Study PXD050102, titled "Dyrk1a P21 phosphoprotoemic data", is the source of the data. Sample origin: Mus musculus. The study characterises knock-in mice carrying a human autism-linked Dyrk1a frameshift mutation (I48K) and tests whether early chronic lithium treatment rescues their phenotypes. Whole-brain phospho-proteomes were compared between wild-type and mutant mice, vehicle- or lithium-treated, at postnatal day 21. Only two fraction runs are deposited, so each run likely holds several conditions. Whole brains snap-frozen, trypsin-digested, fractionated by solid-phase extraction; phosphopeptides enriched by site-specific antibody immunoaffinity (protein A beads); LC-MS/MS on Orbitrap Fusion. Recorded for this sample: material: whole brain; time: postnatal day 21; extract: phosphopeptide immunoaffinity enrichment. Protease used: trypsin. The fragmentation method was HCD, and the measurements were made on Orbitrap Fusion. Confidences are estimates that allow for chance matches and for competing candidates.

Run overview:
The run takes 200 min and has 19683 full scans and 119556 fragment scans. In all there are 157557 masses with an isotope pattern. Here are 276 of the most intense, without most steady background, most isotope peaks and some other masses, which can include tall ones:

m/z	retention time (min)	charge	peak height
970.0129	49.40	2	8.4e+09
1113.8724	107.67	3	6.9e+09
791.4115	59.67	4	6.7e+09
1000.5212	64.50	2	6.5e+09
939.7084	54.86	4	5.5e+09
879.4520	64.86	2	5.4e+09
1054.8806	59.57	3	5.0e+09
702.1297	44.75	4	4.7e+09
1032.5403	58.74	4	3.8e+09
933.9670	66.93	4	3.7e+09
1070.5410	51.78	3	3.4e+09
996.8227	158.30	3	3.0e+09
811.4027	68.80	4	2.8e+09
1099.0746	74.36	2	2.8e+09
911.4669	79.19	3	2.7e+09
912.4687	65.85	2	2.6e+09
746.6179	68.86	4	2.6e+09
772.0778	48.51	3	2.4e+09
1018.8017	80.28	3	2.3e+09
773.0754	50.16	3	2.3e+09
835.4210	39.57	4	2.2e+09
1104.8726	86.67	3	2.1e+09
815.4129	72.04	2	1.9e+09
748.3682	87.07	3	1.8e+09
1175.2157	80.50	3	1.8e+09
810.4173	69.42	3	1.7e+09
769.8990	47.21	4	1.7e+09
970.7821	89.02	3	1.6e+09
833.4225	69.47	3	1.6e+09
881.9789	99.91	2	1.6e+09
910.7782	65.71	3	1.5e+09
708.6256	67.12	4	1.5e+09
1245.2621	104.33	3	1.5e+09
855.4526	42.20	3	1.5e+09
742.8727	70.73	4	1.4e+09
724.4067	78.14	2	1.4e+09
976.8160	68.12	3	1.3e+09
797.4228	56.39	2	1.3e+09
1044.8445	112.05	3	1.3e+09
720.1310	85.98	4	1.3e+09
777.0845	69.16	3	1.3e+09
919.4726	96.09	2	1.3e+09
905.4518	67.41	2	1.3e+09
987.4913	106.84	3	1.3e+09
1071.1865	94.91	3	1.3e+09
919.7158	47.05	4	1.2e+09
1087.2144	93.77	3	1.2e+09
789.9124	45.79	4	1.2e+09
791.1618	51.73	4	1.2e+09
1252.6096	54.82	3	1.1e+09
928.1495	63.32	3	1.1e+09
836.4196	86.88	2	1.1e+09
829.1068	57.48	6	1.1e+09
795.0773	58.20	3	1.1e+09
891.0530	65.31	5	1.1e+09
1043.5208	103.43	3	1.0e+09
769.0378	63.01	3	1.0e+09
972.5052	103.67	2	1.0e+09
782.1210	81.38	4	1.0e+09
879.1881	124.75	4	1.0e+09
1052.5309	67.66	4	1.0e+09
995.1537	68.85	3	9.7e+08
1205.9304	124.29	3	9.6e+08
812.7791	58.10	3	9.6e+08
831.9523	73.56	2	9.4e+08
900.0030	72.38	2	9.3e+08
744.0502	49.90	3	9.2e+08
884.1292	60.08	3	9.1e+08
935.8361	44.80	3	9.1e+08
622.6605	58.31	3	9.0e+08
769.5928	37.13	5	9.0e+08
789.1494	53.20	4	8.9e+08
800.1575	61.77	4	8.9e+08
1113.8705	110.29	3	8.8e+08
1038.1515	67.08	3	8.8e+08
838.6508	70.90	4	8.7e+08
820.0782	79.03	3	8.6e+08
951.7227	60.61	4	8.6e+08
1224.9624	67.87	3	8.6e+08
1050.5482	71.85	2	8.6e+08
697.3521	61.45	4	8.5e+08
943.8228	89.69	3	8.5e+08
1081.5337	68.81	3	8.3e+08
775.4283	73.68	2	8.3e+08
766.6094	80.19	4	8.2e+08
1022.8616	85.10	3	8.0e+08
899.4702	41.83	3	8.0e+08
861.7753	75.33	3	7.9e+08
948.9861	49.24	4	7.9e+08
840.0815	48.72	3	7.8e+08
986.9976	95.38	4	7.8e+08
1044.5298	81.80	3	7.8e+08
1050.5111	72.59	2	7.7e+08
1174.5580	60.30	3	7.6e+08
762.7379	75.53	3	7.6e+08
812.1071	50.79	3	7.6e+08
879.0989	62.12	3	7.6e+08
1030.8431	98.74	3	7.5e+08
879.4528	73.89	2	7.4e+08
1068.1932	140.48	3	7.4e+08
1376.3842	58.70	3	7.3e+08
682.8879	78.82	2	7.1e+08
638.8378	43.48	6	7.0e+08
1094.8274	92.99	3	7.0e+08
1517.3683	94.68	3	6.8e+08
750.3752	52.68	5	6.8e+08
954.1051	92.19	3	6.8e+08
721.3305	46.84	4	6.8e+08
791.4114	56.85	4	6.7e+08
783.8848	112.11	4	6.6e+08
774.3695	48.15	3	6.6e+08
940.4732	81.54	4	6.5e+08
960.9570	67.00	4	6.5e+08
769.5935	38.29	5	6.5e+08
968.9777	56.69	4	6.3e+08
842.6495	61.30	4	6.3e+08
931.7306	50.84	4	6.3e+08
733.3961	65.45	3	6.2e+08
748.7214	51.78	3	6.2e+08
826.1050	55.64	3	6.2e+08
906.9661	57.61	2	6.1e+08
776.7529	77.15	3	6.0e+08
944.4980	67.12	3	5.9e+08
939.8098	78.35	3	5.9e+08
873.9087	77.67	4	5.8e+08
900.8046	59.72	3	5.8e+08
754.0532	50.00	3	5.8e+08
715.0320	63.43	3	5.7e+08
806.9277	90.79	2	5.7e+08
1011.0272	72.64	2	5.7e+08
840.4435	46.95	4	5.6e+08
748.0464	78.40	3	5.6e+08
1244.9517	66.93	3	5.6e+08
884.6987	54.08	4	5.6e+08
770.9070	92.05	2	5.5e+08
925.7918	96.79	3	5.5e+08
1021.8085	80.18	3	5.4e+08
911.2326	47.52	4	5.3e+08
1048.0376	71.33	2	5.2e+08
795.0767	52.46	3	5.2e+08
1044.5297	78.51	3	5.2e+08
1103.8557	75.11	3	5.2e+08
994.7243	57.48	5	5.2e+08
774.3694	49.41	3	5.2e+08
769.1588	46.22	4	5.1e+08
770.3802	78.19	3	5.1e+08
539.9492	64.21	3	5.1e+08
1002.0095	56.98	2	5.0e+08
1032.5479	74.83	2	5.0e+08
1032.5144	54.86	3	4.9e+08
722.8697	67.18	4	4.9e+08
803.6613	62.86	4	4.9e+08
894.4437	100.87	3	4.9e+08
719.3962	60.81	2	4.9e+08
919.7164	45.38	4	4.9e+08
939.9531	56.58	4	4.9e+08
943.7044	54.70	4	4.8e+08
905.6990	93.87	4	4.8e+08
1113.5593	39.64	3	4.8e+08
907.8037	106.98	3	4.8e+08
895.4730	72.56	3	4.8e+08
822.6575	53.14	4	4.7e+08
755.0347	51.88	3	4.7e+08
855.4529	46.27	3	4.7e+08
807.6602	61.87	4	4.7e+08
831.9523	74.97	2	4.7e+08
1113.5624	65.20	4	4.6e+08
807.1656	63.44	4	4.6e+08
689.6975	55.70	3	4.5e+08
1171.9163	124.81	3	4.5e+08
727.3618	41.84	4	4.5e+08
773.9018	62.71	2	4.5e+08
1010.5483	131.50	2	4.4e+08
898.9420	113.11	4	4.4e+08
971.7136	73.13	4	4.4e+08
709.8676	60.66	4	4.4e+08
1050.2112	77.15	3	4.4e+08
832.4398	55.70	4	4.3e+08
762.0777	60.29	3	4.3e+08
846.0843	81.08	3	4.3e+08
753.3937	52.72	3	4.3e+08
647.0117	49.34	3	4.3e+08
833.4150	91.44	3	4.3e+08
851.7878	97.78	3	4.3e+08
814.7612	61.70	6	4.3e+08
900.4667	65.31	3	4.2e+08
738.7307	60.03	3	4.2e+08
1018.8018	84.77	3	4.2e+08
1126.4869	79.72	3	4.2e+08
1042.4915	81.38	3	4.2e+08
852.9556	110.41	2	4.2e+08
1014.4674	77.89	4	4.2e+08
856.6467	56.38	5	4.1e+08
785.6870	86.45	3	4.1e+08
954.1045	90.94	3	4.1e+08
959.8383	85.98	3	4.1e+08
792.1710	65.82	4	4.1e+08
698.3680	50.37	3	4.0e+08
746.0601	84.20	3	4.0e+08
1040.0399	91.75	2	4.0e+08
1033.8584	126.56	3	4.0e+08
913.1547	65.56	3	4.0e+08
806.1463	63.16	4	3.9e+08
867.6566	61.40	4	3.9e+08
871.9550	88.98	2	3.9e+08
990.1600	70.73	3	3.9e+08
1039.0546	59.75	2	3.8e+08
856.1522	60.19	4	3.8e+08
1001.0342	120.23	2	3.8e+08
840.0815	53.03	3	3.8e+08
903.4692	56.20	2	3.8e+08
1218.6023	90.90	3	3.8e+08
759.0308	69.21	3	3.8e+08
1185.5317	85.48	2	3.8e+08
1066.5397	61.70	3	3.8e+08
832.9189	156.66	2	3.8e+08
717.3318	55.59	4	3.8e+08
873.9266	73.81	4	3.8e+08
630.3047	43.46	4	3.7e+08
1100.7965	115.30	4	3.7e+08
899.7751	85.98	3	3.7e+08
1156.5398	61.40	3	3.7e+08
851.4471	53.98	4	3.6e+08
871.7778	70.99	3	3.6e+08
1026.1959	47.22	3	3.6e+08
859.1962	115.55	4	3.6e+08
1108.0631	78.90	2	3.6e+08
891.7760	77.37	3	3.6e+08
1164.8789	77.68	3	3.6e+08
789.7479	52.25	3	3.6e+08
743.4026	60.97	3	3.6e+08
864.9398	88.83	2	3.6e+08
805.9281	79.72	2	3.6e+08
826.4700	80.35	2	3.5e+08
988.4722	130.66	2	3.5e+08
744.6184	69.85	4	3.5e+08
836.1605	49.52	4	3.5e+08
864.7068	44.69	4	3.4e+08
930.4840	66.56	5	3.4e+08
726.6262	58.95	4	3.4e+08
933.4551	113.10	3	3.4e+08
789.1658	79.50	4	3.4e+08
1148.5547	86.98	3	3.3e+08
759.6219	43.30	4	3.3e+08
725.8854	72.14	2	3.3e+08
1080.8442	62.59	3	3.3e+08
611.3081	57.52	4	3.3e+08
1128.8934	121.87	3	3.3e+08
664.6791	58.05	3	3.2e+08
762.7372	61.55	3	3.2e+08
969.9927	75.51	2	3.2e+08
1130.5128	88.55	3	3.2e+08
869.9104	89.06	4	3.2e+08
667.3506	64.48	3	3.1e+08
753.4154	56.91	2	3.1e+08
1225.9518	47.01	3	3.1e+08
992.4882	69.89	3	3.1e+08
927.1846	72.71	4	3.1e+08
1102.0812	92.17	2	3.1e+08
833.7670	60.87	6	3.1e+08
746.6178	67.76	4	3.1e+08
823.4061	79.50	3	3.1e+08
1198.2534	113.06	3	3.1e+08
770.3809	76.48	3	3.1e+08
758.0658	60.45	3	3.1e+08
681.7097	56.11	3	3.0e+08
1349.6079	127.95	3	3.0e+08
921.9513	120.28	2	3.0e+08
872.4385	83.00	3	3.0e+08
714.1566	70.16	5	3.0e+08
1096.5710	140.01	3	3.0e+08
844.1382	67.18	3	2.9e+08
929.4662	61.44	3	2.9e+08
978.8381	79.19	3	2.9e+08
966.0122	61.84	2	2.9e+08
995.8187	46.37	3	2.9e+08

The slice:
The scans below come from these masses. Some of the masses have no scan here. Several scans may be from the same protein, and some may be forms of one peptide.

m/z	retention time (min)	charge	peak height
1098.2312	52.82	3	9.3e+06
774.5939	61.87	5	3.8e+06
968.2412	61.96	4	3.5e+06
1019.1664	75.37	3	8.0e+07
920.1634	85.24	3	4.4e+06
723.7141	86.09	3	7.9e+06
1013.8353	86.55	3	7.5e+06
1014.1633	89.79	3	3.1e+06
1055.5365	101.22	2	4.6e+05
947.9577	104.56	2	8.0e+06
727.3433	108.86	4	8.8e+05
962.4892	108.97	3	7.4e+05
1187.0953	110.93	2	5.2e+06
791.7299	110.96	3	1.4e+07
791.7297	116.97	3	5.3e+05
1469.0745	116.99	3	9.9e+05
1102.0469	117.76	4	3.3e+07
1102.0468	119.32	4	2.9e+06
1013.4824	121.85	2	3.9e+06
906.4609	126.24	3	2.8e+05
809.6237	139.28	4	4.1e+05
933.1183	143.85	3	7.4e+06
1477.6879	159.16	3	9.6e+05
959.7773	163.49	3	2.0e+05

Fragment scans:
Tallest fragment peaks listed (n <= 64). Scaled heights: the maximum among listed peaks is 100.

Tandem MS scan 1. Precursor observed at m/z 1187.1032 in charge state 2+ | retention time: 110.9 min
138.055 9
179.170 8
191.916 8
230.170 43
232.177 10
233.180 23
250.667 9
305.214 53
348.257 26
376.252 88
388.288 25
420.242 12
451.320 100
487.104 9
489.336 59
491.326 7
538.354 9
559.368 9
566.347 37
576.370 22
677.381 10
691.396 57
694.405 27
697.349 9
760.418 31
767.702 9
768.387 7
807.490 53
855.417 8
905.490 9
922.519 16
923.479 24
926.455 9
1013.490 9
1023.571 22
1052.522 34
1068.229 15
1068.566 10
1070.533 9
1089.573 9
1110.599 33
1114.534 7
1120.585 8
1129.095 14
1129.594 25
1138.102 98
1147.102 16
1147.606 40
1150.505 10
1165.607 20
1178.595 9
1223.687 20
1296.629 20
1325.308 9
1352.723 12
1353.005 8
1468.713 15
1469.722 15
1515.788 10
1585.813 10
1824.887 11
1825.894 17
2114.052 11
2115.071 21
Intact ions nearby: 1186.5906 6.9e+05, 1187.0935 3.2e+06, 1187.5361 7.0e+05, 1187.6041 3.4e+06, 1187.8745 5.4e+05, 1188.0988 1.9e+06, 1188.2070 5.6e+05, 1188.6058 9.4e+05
Candidate: [TMTpro]-ALSDS[Phospho]YELSTDLQDK[TMTpro]
Confidence: probable
Source protein: IQ motif and SEC7 domain-containing protein 2 (Iqsec2, Q5DU25)
Peak labels:
451.320: y1
1138.102: p-H3PO4^2+
376.252: b1
489.336: b2
691.396: b4
807.490: y4
305.214: tag ion
566.347: y2
1052.522: b7-H3PO4
1110.599: y7
760.418: b5-H3PO4
694.405: y3
348.257: a1
923.479: b6-H3PO4
1023.571: y6
576.370: b3
1165.607: b8-H3PO4
1223.687: y8
1825.894: b14-H3PO4 iso1
922.519: y5
1469.722: b11-H3PO4 iso1
1468.713: b11-H3PO4
1352.723: y9
1824.887: b14-H3PO4
677.381: y3-NH3
1515.788: y10
1150.505: b7
905.490: y5-NH3

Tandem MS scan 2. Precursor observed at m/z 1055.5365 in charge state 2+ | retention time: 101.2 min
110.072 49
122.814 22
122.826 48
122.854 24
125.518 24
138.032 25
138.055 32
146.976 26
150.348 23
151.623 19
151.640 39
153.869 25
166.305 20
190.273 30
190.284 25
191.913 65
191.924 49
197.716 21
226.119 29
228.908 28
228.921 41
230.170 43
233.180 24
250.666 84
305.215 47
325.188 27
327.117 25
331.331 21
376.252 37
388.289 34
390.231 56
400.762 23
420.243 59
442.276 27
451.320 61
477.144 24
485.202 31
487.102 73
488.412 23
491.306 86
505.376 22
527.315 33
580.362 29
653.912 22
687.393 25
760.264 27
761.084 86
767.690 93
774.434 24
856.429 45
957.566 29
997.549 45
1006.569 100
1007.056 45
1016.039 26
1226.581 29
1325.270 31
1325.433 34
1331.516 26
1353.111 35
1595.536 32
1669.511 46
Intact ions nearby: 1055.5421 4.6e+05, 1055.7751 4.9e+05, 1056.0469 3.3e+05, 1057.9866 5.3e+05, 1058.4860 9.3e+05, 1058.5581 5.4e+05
Candidate: none found

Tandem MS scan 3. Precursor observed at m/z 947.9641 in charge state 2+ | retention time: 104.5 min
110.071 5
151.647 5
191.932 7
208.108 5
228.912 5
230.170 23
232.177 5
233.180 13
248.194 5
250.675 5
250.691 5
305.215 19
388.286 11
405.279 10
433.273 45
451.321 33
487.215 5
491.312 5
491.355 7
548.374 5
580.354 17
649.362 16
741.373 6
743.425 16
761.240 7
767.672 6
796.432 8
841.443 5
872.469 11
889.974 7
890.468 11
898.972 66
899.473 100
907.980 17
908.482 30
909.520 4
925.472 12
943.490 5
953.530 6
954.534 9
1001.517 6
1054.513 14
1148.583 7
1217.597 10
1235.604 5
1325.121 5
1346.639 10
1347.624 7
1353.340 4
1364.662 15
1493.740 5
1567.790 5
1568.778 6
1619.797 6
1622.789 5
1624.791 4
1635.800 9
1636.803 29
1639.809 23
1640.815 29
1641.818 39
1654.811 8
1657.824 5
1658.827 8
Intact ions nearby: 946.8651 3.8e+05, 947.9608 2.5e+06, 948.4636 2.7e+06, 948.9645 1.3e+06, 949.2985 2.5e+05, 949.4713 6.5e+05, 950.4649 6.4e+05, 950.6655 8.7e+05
Candidate: [TMTpro]-QFS[Phospho]FEEYEK[TMTpro]
Confidence: secure
Source protein: IQ motif and SEC7 domain-containing protein 2 (Iqsec2, Q5DU25)
Peak labels:
899.473: p-H3PO4^2+ iso1
898.972: p-H3PO4^2+
433.273: b1
451.321: y1
305.215: tag ion
580.354: y2
649.362: b3-H3PO4
743.425: y3
1364.662: y8-H3PO4
1054.513: b6-H3PO4
925.472: b5-H3PO4
872.469: y4
1346.639: b8-H3PO4
1217.597: b7-H3PO4
405.279: a1
796.432: b4-H3PO4
1148.583: y6
1001.517: y5

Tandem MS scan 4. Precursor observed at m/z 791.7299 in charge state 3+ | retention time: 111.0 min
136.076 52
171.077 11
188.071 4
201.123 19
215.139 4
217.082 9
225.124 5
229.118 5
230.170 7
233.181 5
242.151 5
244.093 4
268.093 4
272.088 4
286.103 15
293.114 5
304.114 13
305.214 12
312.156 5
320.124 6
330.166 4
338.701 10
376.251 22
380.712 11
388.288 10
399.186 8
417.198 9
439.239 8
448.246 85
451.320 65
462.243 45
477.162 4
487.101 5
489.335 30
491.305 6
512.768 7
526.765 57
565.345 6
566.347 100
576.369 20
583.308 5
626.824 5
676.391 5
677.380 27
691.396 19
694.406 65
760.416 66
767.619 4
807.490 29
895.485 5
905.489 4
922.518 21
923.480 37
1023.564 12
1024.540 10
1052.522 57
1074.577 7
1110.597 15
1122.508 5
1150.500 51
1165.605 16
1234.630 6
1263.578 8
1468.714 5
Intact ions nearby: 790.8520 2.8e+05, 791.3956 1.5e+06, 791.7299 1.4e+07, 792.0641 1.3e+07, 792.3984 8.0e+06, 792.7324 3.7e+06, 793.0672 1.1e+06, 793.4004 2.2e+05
The same neutral mass as scan 1, at another charge and at about the same time. Recurring here: scan 1's b7, y1, y2, y3, y4, y5, y6 and y7.
Candidate: [TMTpro]-ALSDS[Phospho]YELSTDLQDK[TMTpro]
Confidence: secure
Source protein: IQ motif and SEC7 domain-containing protein 2 (Iqsec2, Q5DU25)
Peak labels:
566.347: y2
760.416: b5-H3PO4
451.320: y1
694.406: y3
1052.522: b7-H3PO4
136.076: immonium Y
1150.500: b7
923.480: b6-H3PO4
489.335: b2
807.490: y4
677.380: y3-NH3
376.251: b1
922.518: y5
576.369: b3
201.123: internal LS
691.396: b4
1165.605: b8-H3PO4
1110.597: y7
286.103: internal STD-H2O
304.114: internal STD
1023.564: y6
305.214: tag ion
338.701: y3-H2O^2+
417.198: internal LSTD
217.082: internal TD
1263.578: b8
1122.508: a7
676.391: y3-H2O
229.118: internal DL
312.156: internal ELS-H2O
242.151: internal LQ
1468.714: b11-H3PO4
293.114: internal YE
905.489: y5-NH3
244.093: internal QD
330.166: internal ELS

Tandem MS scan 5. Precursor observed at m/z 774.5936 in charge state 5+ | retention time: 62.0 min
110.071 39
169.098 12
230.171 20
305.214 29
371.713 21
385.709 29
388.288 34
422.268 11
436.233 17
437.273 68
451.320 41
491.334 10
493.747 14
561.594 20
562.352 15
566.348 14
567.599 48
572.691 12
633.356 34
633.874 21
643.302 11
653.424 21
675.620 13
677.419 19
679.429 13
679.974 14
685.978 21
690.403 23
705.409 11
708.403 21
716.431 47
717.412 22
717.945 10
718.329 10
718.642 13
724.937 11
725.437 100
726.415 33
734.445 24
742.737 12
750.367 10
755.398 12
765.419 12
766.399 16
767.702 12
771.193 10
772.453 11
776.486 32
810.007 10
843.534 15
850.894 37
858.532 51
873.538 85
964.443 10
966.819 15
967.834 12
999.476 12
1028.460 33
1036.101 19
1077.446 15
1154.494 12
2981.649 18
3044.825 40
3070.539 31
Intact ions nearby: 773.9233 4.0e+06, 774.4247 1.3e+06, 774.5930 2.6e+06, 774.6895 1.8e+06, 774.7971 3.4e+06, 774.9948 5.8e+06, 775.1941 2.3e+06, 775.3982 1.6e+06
Candidate: [TMTpro]-AQEHTDTGDRSES[Phospho]PEEPALEK[TMTpro]PPLDK[TMTpro]
Confidence: probable
Other candidates: [TMTpro]-AQEHTDTGDRS[Phospho]ESPEEPALEK[TMTpro]PPLDK[TMTpro], outside chance
Too few site-determining ions to place the modification firmly.
Source protein: Torsin-1A-interacting protein 2 (Tor1aip2, Q8BYU6)
Peak labels for the first candidate:
873.538: y5
437.273: y5^2+
858.532: y10^2+
451.320: y1
110.071: immonium H
850.894: b13-H3PO4^2+
633.356: b3
1028.460: b16-H3PO4^2+
776.486: y4
305.214: tag ion
385.709: b4^2+
653.424: y6^2+
1036.101: y13^2+
436.233: b5^2+
562.352: internal EK[TMTpro]
1077.446: b16^2+
493.747: b6^2+
566.348: y2
718.642: b16^3+
679.429: y3
675.620: b15^3+
169.098: internal PA
572.691: y10^3+
999.476: b21^3+
810.007: y9^2+
771.193: p-NH3^5+
717.945: y7^2+

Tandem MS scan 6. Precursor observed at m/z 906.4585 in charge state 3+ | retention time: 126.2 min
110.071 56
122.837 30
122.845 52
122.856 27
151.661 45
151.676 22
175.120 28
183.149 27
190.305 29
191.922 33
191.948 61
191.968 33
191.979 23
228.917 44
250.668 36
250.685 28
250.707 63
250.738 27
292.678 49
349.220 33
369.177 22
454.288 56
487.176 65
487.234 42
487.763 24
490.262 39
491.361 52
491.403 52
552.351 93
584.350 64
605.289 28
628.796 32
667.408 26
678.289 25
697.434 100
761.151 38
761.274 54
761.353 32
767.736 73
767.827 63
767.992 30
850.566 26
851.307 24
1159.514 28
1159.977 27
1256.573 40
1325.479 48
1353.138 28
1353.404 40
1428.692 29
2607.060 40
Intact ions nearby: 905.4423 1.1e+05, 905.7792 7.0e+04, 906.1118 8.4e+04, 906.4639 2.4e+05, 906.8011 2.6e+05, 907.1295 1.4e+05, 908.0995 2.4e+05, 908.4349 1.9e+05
Candidate: [TMTpro]-AAHLPLLTIEPPSDS[Phospho]SVDLSDR
Confidence: uncertain
Other candidates: [TMTpro]-AAHLPLLTIEPPSDSS[Phospho]VDLSDR, outside chance; [TMTpro]-AAHLPLLTIEPPS[Phospho]DSSVDLSDR, outside chance
Too few site-determining ions to place the modification firmly.
Source protein: IQ motif and SEC7 domain-containing protein 2 (Iqsec2, Q5DU25)
Peak labels for the first candidate:
697.434: b4
552.351: b8-H2O^2+
584.350: b3
110.071: immonium H
454.288: b6^2+
292.678: b3^2+
1256.573: y12-H3PO4
490.262: y4
349.220: b4^2+
628.796: y12-H3PO4^2+
175.120: y1
605.289: y5
667.408: internal PLLTIE

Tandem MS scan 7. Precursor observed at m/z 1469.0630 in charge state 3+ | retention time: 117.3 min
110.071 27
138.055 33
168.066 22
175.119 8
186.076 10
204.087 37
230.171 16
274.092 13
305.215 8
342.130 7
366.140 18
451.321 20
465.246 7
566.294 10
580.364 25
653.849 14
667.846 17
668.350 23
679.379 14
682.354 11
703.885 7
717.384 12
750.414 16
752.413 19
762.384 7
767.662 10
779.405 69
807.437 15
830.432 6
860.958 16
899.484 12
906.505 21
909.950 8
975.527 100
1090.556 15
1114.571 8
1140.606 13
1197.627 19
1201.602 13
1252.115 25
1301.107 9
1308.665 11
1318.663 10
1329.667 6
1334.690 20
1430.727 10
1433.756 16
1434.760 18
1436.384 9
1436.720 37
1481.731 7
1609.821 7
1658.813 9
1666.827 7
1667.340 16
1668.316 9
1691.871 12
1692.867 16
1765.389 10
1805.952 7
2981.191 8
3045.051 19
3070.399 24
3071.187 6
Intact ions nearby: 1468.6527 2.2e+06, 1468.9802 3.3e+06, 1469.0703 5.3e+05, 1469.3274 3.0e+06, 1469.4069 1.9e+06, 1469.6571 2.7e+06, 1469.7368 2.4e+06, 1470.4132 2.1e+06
Candidate: [TMTpro]-RES[Phospho]K[TMTpro]EQQEDSSATSFSDLPLYLDDPVPPPSPER
Confidence: probable
Source protein: IQ motif and SEC7 domain-containing protein 2 (Iqsec2, Q5DU25)
Peak labels:
975.527: y9
779.405: y7
1436.720: p-H3PO4^3+ iso1
1252.115: b17-H3PO4^2+
1692.867: y15 iso1
1667.340: b24-H3PO4^2+ iso1
860.958: b9-H3PO4^2+
1090.556: y10
1691.871: y15
1308.665: b18-H3PO4^2+
682.354: y6
1318.663: y12
1301.107: b17^2+
1436.384: p-H3PO4^3+
305.215: tag ion
909.950: b9^2+
175.119: y1
762.384: y7-NH3
1481.731: y13
1666.827: b24-H3PO4^2+

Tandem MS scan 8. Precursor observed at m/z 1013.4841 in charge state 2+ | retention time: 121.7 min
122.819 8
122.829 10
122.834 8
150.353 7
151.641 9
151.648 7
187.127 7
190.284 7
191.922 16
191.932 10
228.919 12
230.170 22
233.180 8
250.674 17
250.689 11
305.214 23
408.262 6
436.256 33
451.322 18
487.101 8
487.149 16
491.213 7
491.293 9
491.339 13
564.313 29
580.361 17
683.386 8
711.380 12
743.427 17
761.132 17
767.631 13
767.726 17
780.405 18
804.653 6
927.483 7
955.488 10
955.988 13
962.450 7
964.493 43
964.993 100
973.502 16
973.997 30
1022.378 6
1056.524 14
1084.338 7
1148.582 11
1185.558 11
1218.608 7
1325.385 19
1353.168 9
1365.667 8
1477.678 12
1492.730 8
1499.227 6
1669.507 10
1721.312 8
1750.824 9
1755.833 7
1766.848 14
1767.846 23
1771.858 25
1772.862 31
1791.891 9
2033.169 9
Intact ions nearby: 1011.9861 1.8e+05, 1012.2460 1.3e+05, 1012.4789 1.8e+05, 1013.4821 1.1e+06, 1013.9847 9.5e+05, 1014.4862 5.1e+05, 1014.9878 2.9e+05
Against scan 3, this peptide measures about 131.04 Da heavier. Shared peaks include that scan's y1, y2, y3 and y6. Shifted by that mass: that scan's b1 to 564.313 (b2 here).
Candidate: [TMTpro]-MQFS[Phospho]FEEYEK[TMTpro]
Confidence: secure
Source protein: IQ motif and SEC7 domain-containing protein 2 (Iqsec2, Q5DU25)
Peak labels:
964.493: p-H3PO4^2+
436.256: b1
564.313: b2
305.214: tag ion
451.322: y1
780.405: b4-H3PO4
743.427: y3
580.361: y2
1056.524: b6-H3PO4
1477.678: b9-H3PO4
711.380: b3
1185.558: b7-H3PO4
1148.582: y6
683.386: a3
1492.730: y9-H3PO4
408.262: a1

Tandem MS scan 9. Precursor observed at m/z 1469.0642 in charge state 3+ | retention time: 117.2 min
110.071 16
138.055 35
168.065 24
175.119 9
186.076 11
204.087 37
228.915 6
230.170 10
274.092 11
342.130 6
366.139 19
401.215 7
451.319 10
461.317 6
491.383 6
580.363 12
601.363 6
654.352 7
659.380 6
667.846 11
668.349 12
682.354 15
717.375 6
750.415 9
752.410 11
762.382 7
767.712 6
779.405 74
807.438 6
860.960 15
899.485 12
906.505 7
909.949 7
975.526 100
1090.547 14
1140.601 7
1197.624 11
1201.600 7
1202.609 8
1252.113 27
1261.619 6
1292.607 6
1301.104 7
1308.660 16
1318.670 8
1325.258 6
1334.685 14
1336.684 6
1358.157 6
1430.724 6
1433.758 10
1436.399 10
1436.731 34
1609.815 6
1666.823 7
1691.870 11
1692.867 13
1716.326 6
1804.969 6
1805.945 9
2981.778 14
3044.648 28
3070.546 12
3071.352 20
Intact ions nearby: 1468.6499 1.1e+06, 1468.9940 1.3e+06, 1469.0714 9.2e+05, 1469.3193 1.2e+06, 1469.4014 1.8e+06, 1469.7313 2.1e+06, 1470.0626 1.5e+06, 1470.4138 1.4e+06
Same precursor as scan 7 and at about the same time. The peaks in common include that scan's b17^2+, y1, y6, y7, y9, y10, y12 and y15.
Candidate: [TMTpro]-RES[Phospho]K[TMTpro]EQQEDSSATSFSDLPLYLDDPVPPPSPER
Confidence: probable
Source protein: IQ motif and SEC7 domain-containing protein 2 (Iqsec2, Q5DU25)
Peak labels:
975.526: y9
779.405: y7
1436.731: p-H3PO4^3+ iso1
1252.113: b17-H3PO4^2+
1308.660: b18-H3PO4^2+
860.960: b9-H3PO4^2+
682.354: y6
1090.547: y10
1692.867: y15 iso1
1691.870: y15
1436.399: p-H3PO4^3+
175.119: y1
1318.670: y12
1666.823: b24-H3PO4^2+
1301.104: b17^2+
909.949: b9^2+
762.382: y7-NH3
401.215: y3
461.317: b1
659.380: b3-H3PO4

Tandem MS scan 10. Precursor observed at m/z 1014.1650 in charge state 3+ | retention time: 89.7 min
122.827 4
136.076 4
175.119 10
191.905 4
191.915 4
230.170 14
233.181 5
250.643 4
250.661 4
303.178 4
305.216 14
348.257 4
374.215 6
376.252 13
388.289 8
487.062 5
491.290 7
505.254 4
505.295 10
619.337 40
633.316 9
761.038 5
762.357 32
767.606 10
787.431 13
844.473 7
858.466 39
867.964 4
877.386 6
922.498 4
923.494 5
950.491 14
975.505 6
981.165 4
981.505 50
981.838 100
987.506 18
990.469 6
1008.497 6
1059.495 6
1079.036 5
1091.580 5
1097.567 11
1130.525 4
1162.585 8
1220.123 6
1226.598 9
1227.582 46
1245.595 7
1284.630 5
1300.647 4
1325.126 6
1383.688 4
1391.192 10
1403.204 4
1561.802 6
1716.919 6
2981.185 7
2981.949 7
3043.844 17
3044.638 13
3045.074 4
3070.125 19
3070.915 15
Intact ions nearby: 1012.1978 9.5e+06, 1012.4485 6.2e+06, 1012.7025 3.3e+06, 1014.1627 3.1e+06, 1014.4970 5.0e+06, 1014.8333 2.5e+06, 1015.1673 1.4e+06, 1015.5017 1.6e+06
Candidate: [TMTpro]-AQ[Deamidated]NPAY[Phospho]FEGK[TMTpro]PASLDEGAMAGAR
Confidence: favoured
Other candidates: [TMTpro]-AQN[Deamidated]PAY[Phospho]FEGK[TMTpro]PASLDEGAMAGAR, outside chance
Source protein: IQ motif and SEC7 domain-containing protein 2 (Iqsec2, Q5DU25)
Peak labels for the first candidate:
981.838: p-H3PO4^3+ iso1
981.505: p-H3PO4^3+
1227.582: y13-H2O
619.337: b3
762.357: y8
305.216: tag ion
376.252: b1
787.431: b5
505.295: b2
175.119: y1
633.316: y7
1245.595: y13
374.215: y4
990.469: y10
1716.919: y15-H2O
1325.126: b19-H2O^2+
1059.495: y11-H2O
877.386: y9
1008.497: p-NH3^3+
348.257: a1
1130.525: y12-H2O
505.254: y5
303.178: y3
136.076: immonium Y
867.964: y15^2+

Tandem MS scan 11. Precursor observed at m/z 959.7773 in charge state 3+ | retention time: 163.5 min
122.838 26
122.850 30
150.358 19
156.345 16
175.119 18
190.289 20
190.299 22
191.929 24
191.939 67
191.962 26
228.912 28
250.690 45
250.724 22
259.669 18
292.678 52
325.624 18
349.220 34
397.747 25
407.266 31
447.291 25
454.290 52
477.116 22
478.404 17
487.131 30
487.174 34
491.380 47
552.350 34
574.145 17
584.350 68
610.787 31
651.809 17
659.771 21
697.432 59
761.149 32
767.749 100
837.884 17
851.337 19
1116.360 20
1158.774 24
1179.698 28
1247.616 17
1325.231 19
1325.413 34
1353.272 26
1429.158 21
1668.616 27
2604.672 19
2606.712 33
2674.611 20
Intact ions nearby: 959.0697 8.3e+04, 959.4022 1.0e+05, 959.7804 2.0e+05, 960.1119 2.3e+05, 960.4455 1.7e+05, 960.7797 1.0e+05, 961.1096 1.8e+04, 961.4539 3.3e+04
Candidate: [TMTpro]-AAHLPLLT[Phospho]IEPPSDS[Phospho]S[Phospho]VDLSDR
Confidence: outside chance
Other candidates: [TMTpro]-AAHLPLLT[Phospho]IEPPS[Phospho]DS[Phospho]SVDLSDR, outside chance; [TMTpro]-AAHLPLLT[Phospho]IEPPS[Phospho]DSS[Phospho]VDLSDR, outside chance; [TMTpro]-AAHLPLLT[Phospho]IEPPSDS[Phospho]SVDLS[Phospho]DR, outside chance
Too few site-determining ions to place the modification firmly.
Source protein: IQ motif and SEC7 domain-containing protein 2 (Iqsec2, Q5DU25), if the peptide is right
Peak labels for the first candidate:
584.350: b3
697.432: b4
454.290: b6^2+
292.678: b3^2+
552.350: b8-H3PO4^2+
349.220: b4^2+
447.291: b2
397.747: b5^2+
175.119: y1

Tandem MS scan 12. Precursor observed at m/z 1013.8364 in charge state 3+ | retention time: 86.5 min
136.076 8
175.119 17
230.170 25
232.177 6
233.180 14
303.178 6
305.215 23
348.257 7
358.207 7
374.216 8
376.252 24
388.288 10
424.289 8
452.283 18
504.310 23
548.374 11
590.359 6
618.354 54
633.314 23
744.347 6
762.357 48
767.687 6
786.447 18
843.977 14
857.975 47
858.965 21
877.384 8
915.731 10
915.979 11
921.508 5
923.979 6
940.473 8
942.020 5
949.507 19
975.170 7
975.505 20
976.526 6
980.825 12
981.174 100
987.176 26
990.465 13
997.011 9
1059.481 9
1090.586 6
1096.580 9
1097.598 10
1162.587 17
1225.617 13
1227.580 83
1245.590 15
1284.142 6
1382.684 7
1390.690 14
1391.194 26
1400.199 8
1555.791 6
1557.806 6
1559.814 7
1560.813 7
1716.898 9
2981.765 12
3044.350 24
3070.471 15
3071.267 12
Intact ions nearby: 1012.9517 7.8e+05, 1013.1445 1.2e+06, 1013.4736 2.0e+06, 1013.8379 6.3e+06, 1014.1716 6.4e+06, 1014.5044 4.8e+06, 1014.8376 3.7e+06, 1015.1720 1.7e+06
Candidate: [TMTpro]-AQNPAYFEGK[TMTpro]PAS[Phospho]LDEGAMAGAR
Confidence: secure
Source protein: IQ motif and SEC7 domain-containing protein 2 (Iqsec2, Q5DU25)
Peak labels:
981.174: p-H3PO4^3+
1227.580: y13-H3PO4
618.354: b3
762.357: y8
857.975: b10^2+
376.252: b1
305.215: tag ion
633.314: y7
504.310: b2
949.507: b6
786.447: b5
175.119: y1
1162.587: y20-H3PO4^2+
1225.617: b8
990.465: y10
1716.898: y15-H3PO4
997.011: y17-H3PO4^2+
1059.481: y11-H3PO4
1096.580: b7
877.384: y9
136.076: immonium Y
374.216: y4
348.257: a1
303.178: y3
744.347: y8-H2O
976.526: b13-H3PO4^2+
590.359: a3
1090.586: b15-H3PO4^2+
942.020: b12^2+
921.508: a6

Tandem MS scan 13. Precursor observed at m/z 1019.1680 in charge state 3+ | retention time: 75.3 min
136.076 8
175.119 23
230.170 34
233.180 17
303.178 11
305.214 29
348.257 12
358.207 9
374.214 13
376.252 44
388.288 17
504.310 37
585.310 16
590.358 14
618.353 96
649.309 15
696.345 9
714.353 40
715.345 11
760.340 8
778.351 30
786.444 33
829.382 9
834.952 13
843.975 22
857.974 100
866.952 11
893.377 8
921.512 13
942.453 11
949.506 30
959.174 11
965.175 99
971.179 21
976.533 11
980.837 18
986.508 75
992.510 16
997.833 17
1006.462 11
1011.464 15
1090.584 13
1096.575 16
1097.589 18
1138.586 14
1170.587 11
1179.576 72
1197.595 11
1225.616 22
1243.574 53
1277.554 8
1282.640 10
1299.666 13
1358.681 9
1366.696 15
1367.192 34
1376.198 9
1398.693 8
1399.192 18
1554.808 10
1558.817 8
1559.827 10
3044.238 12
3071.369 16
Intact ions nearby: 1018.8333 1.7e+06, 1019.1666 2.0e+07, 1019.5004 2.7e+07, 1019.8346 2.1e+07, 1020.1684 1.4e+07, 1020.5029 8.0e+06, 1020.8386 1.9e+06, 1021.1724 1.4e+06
Against scan 12, the neutral mass is about 15.99 Da heavier. Recurring here: scan 12's b5, b6, b7, b8, b10^2+, y1, y3 and y4. Moved by the same mass: that scan's y7 to 649.309, y8 to 778.351, y9 to 893.377, y10 to 1006.462.
Candidate: [TMTpro]-AQNPAYFEGK[TMTpro]PAS[Phospho]LDEGAM[Oxidation]AGAR
Confidence: secure
Source protein: IQ motif and SEC7 domain-containing protein 2 (Iqsec2, Q5DU25)
Peak labels:
857.974: b10^2+
618.353: b3
986.508: p-H3PO4^3+
1243.574: y13-H3PO4
376.252: b1
714.353: y8-CH4SO
504.310: b2
786.444: b5
949.506: b6
778.351: y8
305.214: tag ion
175.119: y1
1225.616: b8
997.833: p-CH4SO^3+
1096.575: b7
585.310: y7-CH4SO
649.309: y7
590.358: a3
921.512: a6
1090.584: b15-H3PO4^2+
374.214: y4
348.257: a1
866.952: y15-H3PO4^2+
1170.587: y20-H3PO4^2+
303.178: y3
1006.462: y10
976.533: b13-H3PO4^2+
1282.640: b9
829.382: y9-CH4SO
1277.554: y13-CH4SO
760.340: y8-H2O
893.377: y9
136.076: immonium Y

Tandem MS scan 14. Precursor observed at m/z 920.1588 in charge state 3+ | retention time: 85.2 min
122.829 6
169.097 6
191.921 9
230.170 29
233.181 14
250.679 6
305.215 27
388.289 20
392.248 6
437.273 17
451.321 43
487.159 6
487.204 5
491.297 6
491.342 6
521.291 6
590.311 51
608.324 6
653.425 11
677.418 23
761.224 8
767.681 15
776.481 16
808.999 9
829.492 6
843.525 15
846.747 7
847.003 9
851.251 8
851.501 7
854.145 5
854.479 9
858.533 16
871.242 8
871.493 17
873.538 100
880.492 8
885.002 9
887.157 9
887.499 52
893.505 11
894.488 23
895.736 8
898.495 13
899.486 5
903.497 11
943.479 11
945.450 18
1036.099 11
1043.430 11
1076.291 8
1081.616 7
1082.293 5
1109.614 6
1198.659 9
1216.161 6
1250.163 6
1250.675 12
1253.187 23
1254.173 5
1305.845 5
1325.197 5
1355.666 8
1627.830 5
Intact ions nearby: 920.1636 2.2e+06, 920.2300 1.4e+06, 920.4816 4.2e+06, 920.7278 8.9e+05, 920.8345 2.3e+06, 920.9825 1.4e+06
Compared with scan 5, this peptide measures about 1110.48 Da lighter. Recurring here: that scan's y1, y4, y5, y5^2+, y6^2+, y10^2+ and y13^2+.
Candidate: [TMTpro]-SES[Phospho]PEEPALEK[TMTpro]PPLDK[TMTpro]
Confidence: secure
Source protein: Torsin-1A-interacting protein 2 (Tor1aip2, Q8BYU6)
Peak labels:
873.538: y5
887.499: p-H3PO4^3+
590.311: b3-H3PO4
451.321: y1
305.215: tag ion
894.488: b11-H3PO4^2+
945.450: b6-H3PO4
437.273: y5^2+
858.533: y10^2+
776.481: y4
843.525: internal PALEK[TMTpro]
1036.099: y13^2+
943.479: b11^2+
653.425: y6^2+
1043.430: b6
1355.666: b10-H3PO4
392.248: b1
521.291: b2
169.097: internal PA
1305.845: y6

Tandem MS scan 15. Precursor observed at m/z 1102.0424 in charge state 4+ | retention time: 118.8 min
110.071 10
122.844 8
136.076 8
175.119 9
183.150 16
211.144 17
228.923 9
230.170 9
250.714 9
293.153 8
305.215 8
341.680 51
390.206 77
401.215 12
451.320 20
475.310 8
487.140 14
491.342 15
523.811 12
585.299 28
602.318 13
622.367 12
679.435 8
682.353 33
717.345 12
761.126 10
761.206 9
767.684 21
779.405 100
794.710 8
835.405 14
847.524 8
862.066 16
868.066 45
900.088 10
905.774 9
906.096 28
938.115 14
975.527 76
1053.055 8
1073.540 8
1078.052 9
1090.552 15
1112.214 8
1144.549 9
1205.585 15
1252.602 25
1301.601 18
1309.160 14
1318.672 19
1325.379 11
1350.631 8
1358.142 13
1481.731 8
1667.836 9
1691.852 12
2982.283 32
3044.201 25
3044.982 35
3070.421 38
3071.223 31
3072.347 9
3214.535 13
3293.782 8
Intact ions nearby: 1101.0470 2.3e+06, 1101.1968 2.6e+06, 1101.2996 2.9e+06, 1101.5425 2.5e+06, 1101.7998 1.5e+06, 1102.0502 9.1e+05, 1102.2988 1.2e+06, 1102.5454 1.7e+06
Candidate: [TMTpro]-RESK[TMTpro]EQQEDS[Phospho]SATSFSDLPLYLDDPVPPPSPER
Confidence: outside chance
Other candidates: [TMTpro]-RESK[TMTpro]EQQEDSS[Phospho]ATSFSDLPLYLDDPVPPPSPER, outside chance; [TMTpro]-RESK[TMTpro]EQQEDSSATSFS[Phospho]DLPLYLDDPVPPPSPER, outside chance; [TMTpro]-RESK[TMTpro]EQQEDSSATS[Phospho]FSDLPLYLDDPVPPPSPER, outside chance
Too few site-determining ions to place the modification firmly.
Source protein: IQ motif and SEC7 domain-containing protein 2 (Iqsec2, Q5DU25), if the peptide is right
Peak labels for the first candidate:
779.405: y7
390.206: y7^2+
975.527: y9
341.680: y6^2+
682.353: y6
585.299: y5
1318.672: y12
211.144: internal LP
183.150: internal LP-CO
1205.585: y11
1090.552: y10
602.318: internal PLYLD
1691.852: y15
717.345: internal PLYLDD
401.215: y3
175.119: y1
1481.731: y13
136.076: immonium Y
305.215: tag ion
293.153: y5^2+

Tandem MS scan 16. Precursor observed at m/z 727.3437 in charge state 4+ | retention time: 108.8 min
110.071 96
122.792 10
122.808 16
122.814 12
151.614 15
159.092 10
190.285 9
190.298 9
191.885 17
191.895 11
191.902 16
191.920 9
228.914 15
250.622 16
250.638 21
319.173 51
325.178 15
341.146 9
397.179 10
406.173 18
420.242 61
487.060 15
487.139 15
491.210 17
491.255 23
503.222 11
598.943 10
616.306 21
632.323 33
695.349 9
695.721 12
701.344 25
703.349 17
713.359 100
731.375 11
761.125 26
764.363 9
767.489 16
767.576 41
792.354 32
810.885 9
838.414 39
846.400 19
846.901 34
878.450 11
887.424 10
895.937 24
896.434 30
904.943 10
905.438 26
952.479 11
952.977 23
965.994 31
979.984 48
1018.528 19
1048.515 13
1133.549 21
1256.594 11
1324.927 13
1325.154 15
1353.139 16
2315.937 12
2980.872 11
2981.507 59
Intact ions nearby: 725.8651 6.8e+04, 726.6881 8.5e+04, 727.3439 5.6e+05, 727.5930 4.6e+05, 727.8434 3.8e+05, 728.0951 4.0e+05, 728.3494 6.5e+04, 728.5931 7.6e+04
Candidate: [TMTpro]-DPDC[Carbamidomethyl]LLVATDRDPWHPLS[Phospho]DGSR
Confidence: secure
Source protein: Chronophin (Pdxp, P60487)
Peak labels:
713.359: y7-H3PO4
110.071: immonium H
420.242: b1
319.173: y3
979.984: b14^2+
838.414: b12^2+
846.901: y15-H3PO4^2+ iso1
632.323: b3
792.354: b4
896.434: y16-H3PO4^2+ iso1
905.438: b5
895.937: y16-H3PO4^2+
952.977: y17-H3PO4^2+ iso1
1133.549: y10-H3PO4
616.306: y6-H3PO4
1018.528: b6
846.400: y15-H3PO4^2+
406.173: y7^2+
1048.515: b15^2+
952.479: y17-H3PO4^2+
503.222: y5-H3PO4
887.424: b5-H2O
159.092: immonium W
810.885: y14-H3PO4^2+
764.363: a4

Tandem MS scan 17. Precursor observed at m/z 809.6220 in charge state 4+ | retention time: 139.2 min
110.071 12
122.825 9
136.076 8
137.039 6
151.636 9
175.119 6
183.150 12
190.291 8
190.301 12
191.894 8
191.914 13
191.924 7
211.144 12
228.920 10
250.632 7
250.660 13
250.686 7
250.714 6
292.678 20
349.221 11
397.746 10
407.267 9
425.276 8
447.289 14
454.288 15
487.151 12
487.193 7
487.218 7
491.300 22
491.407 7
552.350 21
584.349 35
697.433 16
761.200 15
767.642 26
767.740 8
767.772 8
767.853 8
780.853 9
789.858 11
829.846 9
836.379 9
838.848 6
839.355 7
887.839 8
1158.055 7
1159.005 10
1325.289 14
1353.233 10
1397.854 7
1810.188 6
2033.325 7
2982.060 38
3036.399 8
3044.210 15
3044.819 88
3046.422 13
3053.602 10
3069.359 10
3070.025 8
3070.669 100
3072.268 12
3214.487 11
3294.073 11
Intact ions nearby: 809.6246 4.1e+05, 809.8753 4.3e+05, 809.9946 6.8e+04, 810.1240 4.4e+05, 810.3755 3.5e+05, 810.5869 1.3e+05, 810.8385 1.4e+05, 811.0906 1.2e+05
Candidate: [TMTpro]-AAHLPLLTIEPPSDS[Phospho]SVDLS[Phospho]DRS[Phospho]DR
Confidence: outside chance
Other candidates: [TMTpro]-AAHLPLLTIEPPS[Phospho]DSSVDLS[Phospho]DRS[Phospho]DR, outside chance; [TMTpro]-AAHLPLLTIEPPSDSS[Phospho]VDLS[Phospho]DRS[Phospho]DR, outside chance; [TMTpro]-AAHLPLLT[Phospho]IEPPSDSSVDLS[Phospho]DRS[Phospho]DR, outside chance
Too few site-determining ions to place the modification firmly.
Source protein: IQ motif and SEC7 domain-containing protein 2 (Iqsec2, Q5DU25), if the peptide is right
Peak labels for the first candidate:
584.349: b3
552.350: b8-H2O^2+
292.678: b3^2+
697.433: b4
454.288: b6^2+
447.289: b2
110.071: immonium H
349.221: b4^2+
397.746: b5^2+
887.839: y15-H3PO4^2+
175.119: y1

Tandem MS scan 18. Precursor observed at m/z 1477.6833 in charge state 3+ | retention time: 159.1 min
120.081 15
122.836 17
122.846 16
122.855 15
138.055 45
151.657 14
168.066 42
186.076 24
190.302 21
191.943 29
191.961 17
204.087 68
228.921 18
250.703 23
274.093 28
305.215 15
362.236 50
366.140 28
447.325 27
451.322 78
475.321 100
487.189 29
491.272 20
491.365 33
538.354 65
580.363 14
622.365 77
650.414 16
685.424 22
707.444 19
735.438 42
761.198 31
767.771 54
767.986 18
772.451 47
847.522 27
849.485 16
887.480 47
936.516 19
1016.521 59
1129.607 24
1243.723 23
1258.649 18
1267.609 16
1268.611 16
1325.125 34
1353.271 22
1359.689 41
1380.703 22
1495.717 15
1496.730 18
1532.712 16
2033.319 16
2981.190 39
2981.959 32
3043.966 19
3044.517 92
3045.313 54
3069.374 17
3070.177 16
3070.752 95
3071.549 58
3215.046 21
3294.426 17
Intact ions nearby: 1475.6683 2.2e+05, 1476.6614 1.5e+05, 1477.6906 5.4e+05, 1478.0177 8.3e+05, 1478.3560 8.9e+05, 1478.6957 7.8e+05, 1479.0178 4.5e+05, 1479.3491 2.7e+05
Candidate: [TMTpro]-GLPYGGSC[Carbamidomethyl]GGGIDGGGSSVTTSGEFS[Phospho]NDITELEDSFSK[TMTpro] as its M+1 isotope
Confidence: outside chance
Other candidates: [TMTpro]-GLPYGGSC[Carbamidomethyl]GGGIDGGGSS[Phospho]VTTSGEFSNDITELEDSFSK[TMTpro] as its M+1 isotope, outside chance; [TMTpro]-GLPYGGSC[Carbamidomethyl]GGGIDGGGS[Phospho]SVTTSGEFSNDITELEDSFSK[TMTpro] as its M+1 isotope, outside chance; [TMTpro]-GLPYGGSC[Carbamidomethyl]GGGIDGGGSSVTTS[Phospho]GEFSNDITELEDSFSK[TMTpro] as its M+1 isotope, outside chance
Too few site-determining ions to place the modification firmly.
Source protein: IQ motif and SEC7 domain-containing protein 2 (Iqsec2, Q5DU25), if the peptide is right
Peak labels for the first candidate:
475.321: b2
451.322: y1
538.354: y2
1016.521: y6
362.236: b1
772.451: y4
887.480: y5
735.438: b4
1359.689: y9
447.325: a2
1129.607: y7
685.424: y3
1380.703: b12
936.516: b7
707.444: a4
1258.649: y8
1496.730: b13 iso1
1268.611: b11 iso1
1267.609: b11
849.485: b6
120.081: immonium F
1495.717: b13
305.215: tag ion

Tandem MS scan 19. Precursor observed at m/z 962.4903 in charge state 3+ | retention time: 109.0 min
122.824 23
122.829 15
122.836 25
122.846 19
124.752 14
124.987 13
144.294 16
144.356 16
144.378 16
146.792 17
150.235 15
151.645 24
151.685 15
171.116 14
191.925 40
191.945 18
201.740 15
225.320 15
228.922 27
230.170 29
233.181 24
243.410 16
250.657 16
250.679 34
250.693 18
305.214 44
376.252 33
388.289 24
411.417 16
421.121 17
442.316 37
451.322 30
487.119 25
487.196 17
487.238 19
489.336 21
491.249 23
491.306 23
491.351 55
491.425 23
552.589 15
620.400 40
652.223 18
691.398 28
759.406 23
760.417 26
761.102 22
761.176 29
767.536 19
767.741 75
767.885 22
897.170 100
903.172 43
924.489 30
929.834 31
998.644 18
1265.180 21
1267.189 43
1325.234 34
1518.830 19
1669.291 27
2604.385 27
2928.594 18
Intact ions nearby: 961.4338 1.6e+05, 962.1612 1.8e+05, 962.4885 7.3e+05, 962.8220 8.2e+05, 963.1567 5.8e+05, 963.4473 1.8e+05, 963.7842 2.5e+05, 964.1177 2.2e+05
Candidate: [TMTpro]-ALSDS[Phospho]Y[Phospho]ELSTDLQDK[TMTpro]K[TMTpro]
Confidence: uncertain
Other candidates: [TMTpro]-ALSDS[Phospho]YELS[Phospho]TDLQDK[TMTpro]K[TMTpro], outside chance; [TMTpro]-ALSDS[Phospho]YELST[Phospho]DLQDK[TMTpro]K[TMTpro], outside chance; [TMTpro]-ALSDSY[Phospho]ELS[Phospho]TDLQDK[TMTpro]K[TMTpro], outside chance
Too few site-determining ions to place the modification firmly.
Source protein: IQ motif and SEC7 domain-containing protein 2 (Iqsec2, Q5DU25)
Peak labels for the first candidate:
305.214: tag ion
620.400: y5^2+
442.316: y2^2+
376.252: b1
929.834: p-H3PO4^3+
451.322: y1
691.398: b4
760.417: b5-H3PO4
489.336: b2
998.644: y3

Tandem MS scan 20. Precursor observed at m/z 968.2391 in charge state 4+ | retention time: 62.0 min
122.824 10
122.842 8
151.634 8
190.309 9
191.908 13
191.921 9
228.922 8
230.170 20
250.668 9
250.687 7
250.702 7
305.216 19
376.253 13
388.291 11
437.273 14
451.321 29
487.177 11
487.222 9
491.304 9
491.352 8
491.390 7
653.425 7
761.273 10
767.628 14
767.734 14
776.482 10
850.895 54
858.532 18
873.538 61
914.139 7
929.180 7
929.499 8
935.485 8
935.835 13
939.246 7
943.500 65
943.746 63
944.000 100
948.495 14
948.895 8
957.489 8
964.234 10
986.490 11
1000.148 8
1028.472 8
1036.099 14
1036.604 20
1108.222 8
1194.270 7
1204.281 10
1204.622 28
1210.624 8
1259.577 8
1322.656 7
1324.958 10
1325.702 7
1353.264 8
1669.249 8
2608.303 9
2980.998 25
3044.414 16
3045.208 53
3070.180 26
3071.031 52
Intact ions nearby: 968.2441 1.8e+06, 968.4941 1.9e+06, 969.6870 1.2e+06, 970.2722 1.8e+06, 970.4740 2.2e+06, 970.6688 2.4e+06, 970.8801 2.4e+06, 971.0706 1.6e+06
Candidate: [TMTpro]-AQEHTDTGDRSES[Phospho]PEEPALEK[TMTpro]PPLDK[TMTpro] as its M+1 isotope
Confidence: probable
Source protein: Torsin-1A-interacting protein 2 (Tor1aip2, Q8BYU6)
Peak labels:
944.000: p-H3PO4^4+ iso2
943.500: p-H3PO4^4+
943.746: p-H3PO4^4+ iso1
873.538: y5
850.895: b13-H3PO4^2+
451.321: y1
1036.604: y13^2+ iso1
305.216: tag ion
858.532: y10^2+
437.273: y5^2+
1036.099: y13^2+
376.253: b1
986.490: b6
776.482: y4
1259.577: b9
1028.472: b16-H3PO4^2+
653.425: y6^2+

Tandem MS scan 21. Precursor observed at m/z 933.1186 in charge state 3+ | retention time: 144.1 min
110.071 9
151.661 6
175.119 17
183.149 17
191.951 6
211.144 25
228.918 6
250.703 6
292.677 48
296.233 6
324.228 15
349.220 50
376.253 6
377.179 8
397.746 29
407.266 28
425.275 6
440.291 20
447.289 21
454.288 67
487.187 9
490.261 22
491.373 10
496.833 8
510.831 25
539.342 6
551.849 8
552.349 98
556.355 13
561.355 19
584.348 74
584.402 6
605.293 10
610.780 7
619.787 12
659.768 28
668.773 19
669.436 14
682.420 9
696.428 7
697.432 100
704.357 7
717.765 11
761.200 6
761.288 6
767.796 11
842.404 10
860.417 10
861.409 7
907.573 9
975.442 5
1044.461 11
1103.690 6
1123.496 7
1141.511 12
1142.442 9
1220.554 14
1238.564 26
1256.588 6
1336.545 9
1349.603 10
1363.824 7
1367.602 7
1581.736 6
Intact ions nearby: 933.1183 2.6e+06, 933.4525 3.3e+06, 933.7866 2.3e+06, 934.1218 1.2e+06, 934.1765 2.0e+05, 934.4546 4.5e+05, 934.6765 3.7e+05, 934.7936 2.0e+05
Candidate: [TMTpro]-AAHLPLLTIEPPS[Phospho]DSS[Phospho]VDLSDR
Confidence: uncertain
Other candidates: [TMTpro]-AAHLPLLTIEPPS[Phospho]DS[Phospho]SVDLSDR, uncertain
Too few site-determining ions to place the modification firmly.
Source protein: IQ motif and SEC7 domain-containing protein 2 (Iqsec2, Q5DU25)
Peak labels for the first candidate:
697.432: b4
552.349: b8-H2O^2+
584.348: b3
454.288: b6^2+
349.220: b4^2+
292.677: b3^2+
397.746: b5^2+
510.831: b7^2+
211.144: internal LP
490.261: y4
447.289: b2
561.355: b8^2+
668.773: y12-H3PO4^2+
175.119: y1
183.149: internal LP-CO
324.228: internal LPL
669.436: a4
556.355: a3
717.765: y12^2+
605.293: y5
860.417: y8-H3PO4
907.573: b6
1142.442: y10-H3PO4
1336.545: y12-H3PO4
682.420: b10^2+
110.071: immonium H
377.179: y3
1363.824: b10
704.357: y6
376.253: b1
425.275: internal PLLT
1103.690: b8-H2O
975.442: y9-H3PO4

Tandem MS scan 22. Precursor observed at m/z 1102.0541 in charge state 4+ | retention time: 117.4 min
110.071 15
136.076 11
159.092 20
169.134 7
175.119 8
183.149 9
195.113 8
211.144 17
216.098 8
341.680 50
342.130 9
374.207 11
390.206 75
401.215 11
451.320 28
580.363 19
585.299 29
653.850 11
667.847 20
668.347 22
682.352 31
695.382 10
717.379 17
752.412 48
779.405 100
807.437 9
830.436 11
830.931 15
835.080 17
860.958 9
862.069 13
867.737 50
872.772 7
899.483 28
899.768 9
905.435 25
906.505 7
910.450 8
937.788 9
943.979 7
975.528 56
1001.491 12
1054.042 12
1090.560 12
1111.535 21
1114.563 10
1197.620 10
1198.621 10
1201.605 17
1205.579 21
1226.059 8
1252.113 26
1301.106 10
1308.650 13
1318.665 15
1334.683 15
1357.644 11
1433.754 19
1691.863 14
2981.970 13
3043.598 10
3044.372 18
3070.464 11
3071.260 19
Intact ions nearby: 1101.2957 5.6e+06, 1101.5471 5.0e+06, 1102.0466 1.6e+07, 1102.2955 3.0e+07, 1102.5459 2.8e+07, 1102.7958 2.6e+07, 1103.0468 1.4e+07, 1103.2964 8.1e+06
The same neutral mass as scan 9, in a different charge state and at about the same time. Recurring here: that scan's y1, y3, y6, y7, y9, y10, y12 and y15.
Candidate: [TMTpro]-RES[Phospho]K[TMTpro]EQQEDSSATSFSDLPLYLDDPVPPPSPER
Confidence: favoured
Other candidates: [TMTpro]-RESK[TMTpro]EQQEDS[Phospho]SATSFSDLPLYLDDPVPPPSPER, outside chance; [TMTpro]-RESK[TMTpro]EQQEDSS[Phospho]ATSFSDLPLYLDDPVPPPSPER, outside chance; [TMTpro]-RESK[TMTpro]EQQEDSSATS[Phospho]FSDLPLYLDDPVPPPSPER, outside chance
Too few site-determining ions to place the modification firmly.
Source protein: IQ motif and SEC7 domain-containing protein 2 (Iqsec2, Q5DU25)
Peak labels for the first candidate:
779.405: y7
390.206: y7^2+
975.528: y9
341.680: y6^2+
867.737: b17^3+
682.352: y6
585.299: y5
1252.113: b17-H3PO4^2+
905.435: b18^3+
1205.579: y11
211.144: internal LP
1318.665: y12
1691.863: y15
1308.650: b18-H3PO4^2+
1090.560: y10
136.076: immonium Y
374.207: internal PLY
1357.644: b18^2+
3070.464: b21-NH3
401.215: y3
1301.106: b17^2+
937.788: b19^3+
860.958: b9-H3PO4^2+
183.149: internal LP-CO
175.119: y1
195.113: internal PP

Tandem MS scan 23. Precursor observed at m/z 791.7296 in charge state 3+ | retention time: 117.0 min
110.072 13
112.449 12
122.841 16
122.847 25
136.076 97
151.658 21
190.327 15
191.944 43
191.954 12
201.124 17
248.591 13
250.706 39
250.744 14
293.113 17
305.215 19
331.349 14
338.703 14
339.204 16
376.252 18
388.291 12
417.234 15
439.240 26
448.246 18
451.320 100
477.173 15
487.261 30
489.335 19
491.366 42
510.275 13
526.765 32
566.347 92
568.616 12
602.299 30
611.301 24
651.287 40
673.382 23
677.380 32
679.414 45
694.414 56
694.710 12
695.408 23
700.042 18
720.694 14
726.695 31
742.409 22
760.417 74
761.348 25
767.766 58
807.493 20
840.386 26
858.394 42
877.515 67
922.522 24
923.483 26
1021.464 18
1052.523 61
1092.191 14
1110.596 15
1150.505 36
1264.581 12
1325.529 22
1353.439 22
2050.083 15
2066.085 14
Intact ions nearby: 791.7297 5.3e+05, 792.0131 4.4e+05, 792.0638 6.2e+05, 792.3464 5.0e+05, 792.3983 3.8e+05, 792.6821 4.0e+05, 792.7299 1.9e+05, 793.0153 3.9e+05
The same precursor as scan 4, but 6 min later. A modification may sit on another residue here, which would move the fragments between the two sites. The peaks in common include that scan's b2, b7, y1, y2, y3, y4, y5 and y7.
Candidate: [TMTpro]-ALS[Phospho]DSYELSTDLQDK[TMTpro]
Confidence: probable
Other candidates: [TMTpro]-ALSDS[Phospho]YELSTDLQDK[TMTpro], outside chance
Too few site-determining ions to place the modification firmly.
Source protein: IQ motif and SEC7 domain-containing protein 2 (Iqsec2, Q5DU25)
Peak labels for the first candidate:
451.320: y1
136.076: immonium Y
566.347: y2
760.417: b5-H3PO4
1052.523: b7-H3PO4
694.414: y3
858.394: b5
1150.505: b7
677.380: y3-NH3
923.483: b6-H3PO4
840.386: b5-H2O
922.522: y5
673.382: b4-H3PO4
807.493: y4
489.335: b2
305.215: tag ion
376.252: b1
1021.464: b6
201.124: internal LS
293.113: internal YE
1110.596: y7
338.703: y3-H2O^2+

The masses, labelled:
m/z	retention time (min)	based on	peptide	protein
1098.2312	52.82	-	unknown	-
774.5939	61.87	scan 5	[TMTpro]-AQEHTDTGDRSES[Phospho]PEEPALEK[TMTpro]PPLDK[TMTpro] (site uncertain)	Tor1aip2
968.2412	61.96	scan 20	[TMTpro]-AQEHTDTGDRSES[Phospho]PEEPALEK[TMTpro]PPLDK[TMTpro] as its M+1 isotope	Tor1aip2
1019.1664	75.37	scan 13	[TMTpro]-AQNPAYFEGK[TMTpro]PAS[Phospho]LDEGAM[Oxidation]AGAR	Iqsec2
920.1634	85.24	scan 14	[TMTpro]-SES[Phospho]PEEPALEK[TMTpro]PPLDK[TMTpro]	Tor1aip2
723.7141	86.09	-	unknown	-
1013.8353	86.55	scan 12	[TMTpro]-AQNPAYFEGK[TMTpro]PAS[Phospho]LDEGAMAGAR	Iqsec2
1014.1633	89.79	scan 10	[TMTpro]-AQ[Deamidated]NPAY[Phospho]FEGK[TMTpro]PASLDEGAMAGAR (uncertain)	Iqsec2
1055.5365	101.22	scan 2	unknown	-
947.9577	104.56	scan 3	[TMTpro]-QFS[Phospho]FEEYEK[TMTpro]	Iqsec2
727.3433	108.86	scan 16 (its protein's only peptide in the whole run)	[TMTpro]-DPDC[Carbamidomethyl]LLVATDRDPWHPLS[Phospho]DGSR	Pdxp (rests on one peptide)
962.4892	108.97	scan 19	[TMTpro]-ALSDS[Phospho]Y[Phospho]ELSTDLQDK[TMTpro]K[TMTpro] (site uncertain)	Iqsec2
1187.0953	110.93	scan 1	[TMTpro]-ALSDS[Phospho]YELSTDLQDK[TMTpro]	Iqsec2
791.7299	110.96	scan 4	[TMTpro]-ALSDS[Phospho]YELSTDLQDK[TMTpro]	Iqsec2
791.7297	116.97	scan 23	[TMTpro]-ALS[Phospho]DSYELSTDLQDK[TMTpro] (site uncertain)	Iqsec2
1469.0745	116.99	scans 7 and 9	[TMTpro]-RES[Phospho]K[TMTpro]EQQEDSSATSFSDLPLYLDDPVPPPSPER	Iqsec2
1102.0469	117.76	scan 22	[TMTpro]-RES[Phospho]K[TMTpro]EQQEDSSATSFSDLPLYLDDPVPPPSPER (site uncertain)	Iqsec2
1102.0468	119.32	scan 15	[TMTpro]-RESK[TMTpro]EQQEDS[Phospho]SATSFSDLPLYLDDPVPPPSPER (only a guess)	Iqsec2, if the peptide is right
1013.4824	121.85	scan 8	[TMTpro]-MQFS[Phospho]FEEYEK[TMTpro]	Iqsec2
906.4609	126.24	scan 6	[TMTpro]-AAHLPLLTIEPPSDS[Phospho]SVDLSDR (site uncertain)	Iqsec2
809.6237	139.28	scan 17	[TMTpro]-AAHLPLLTIEPPSDS[Phospho]SVDLS[Phospho]DRS[Phospho]DR (only a guess)	Iqsec2, if the peptide is right
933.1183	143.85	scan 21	[TMTpro]-AAHLPLLTIEPPS[Phospho]DSS[Phospho]VDLSDR (site uncertain)	Iqsec2
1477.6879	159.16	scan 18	[TMTpro]-GLPYGGSC[Carbamidomethyl]GGGIDGGGSSVTTSGEFS[Phospho]NDITELEDSFSK[TMTpro] as its M+1 isotope (only a guess)	Iqsec2, if the peptide is right
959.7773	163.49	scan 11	[TMTpro]-AAHLPLLT[Phospho]IEPPSDS[Phospho]S[Phospho]VDLSDR (only a guess)	Iqsec2, if the peptide is right

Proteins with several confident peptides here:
- Scans 1, 3, 4, 6, 7, 8, 9, 10, 12, 13, 19, 21, 22 and 23: 7 peptides of IQ motif and SEC7 domain-containing protein 2 (Iqsec2, Q5DU25). These scans cover residues 308-323, 380-412, 489-521 and 578-599 of its 1478 residues. Scans 11, 15, 17 and 18 may belong here too.
- Scans 5, 14 and 20: 2 peptides of Torsin-1A-interacting protein 2 (Tor1aip2, Q8BYU6). These scans cover residues 71-96 of its 502 residues.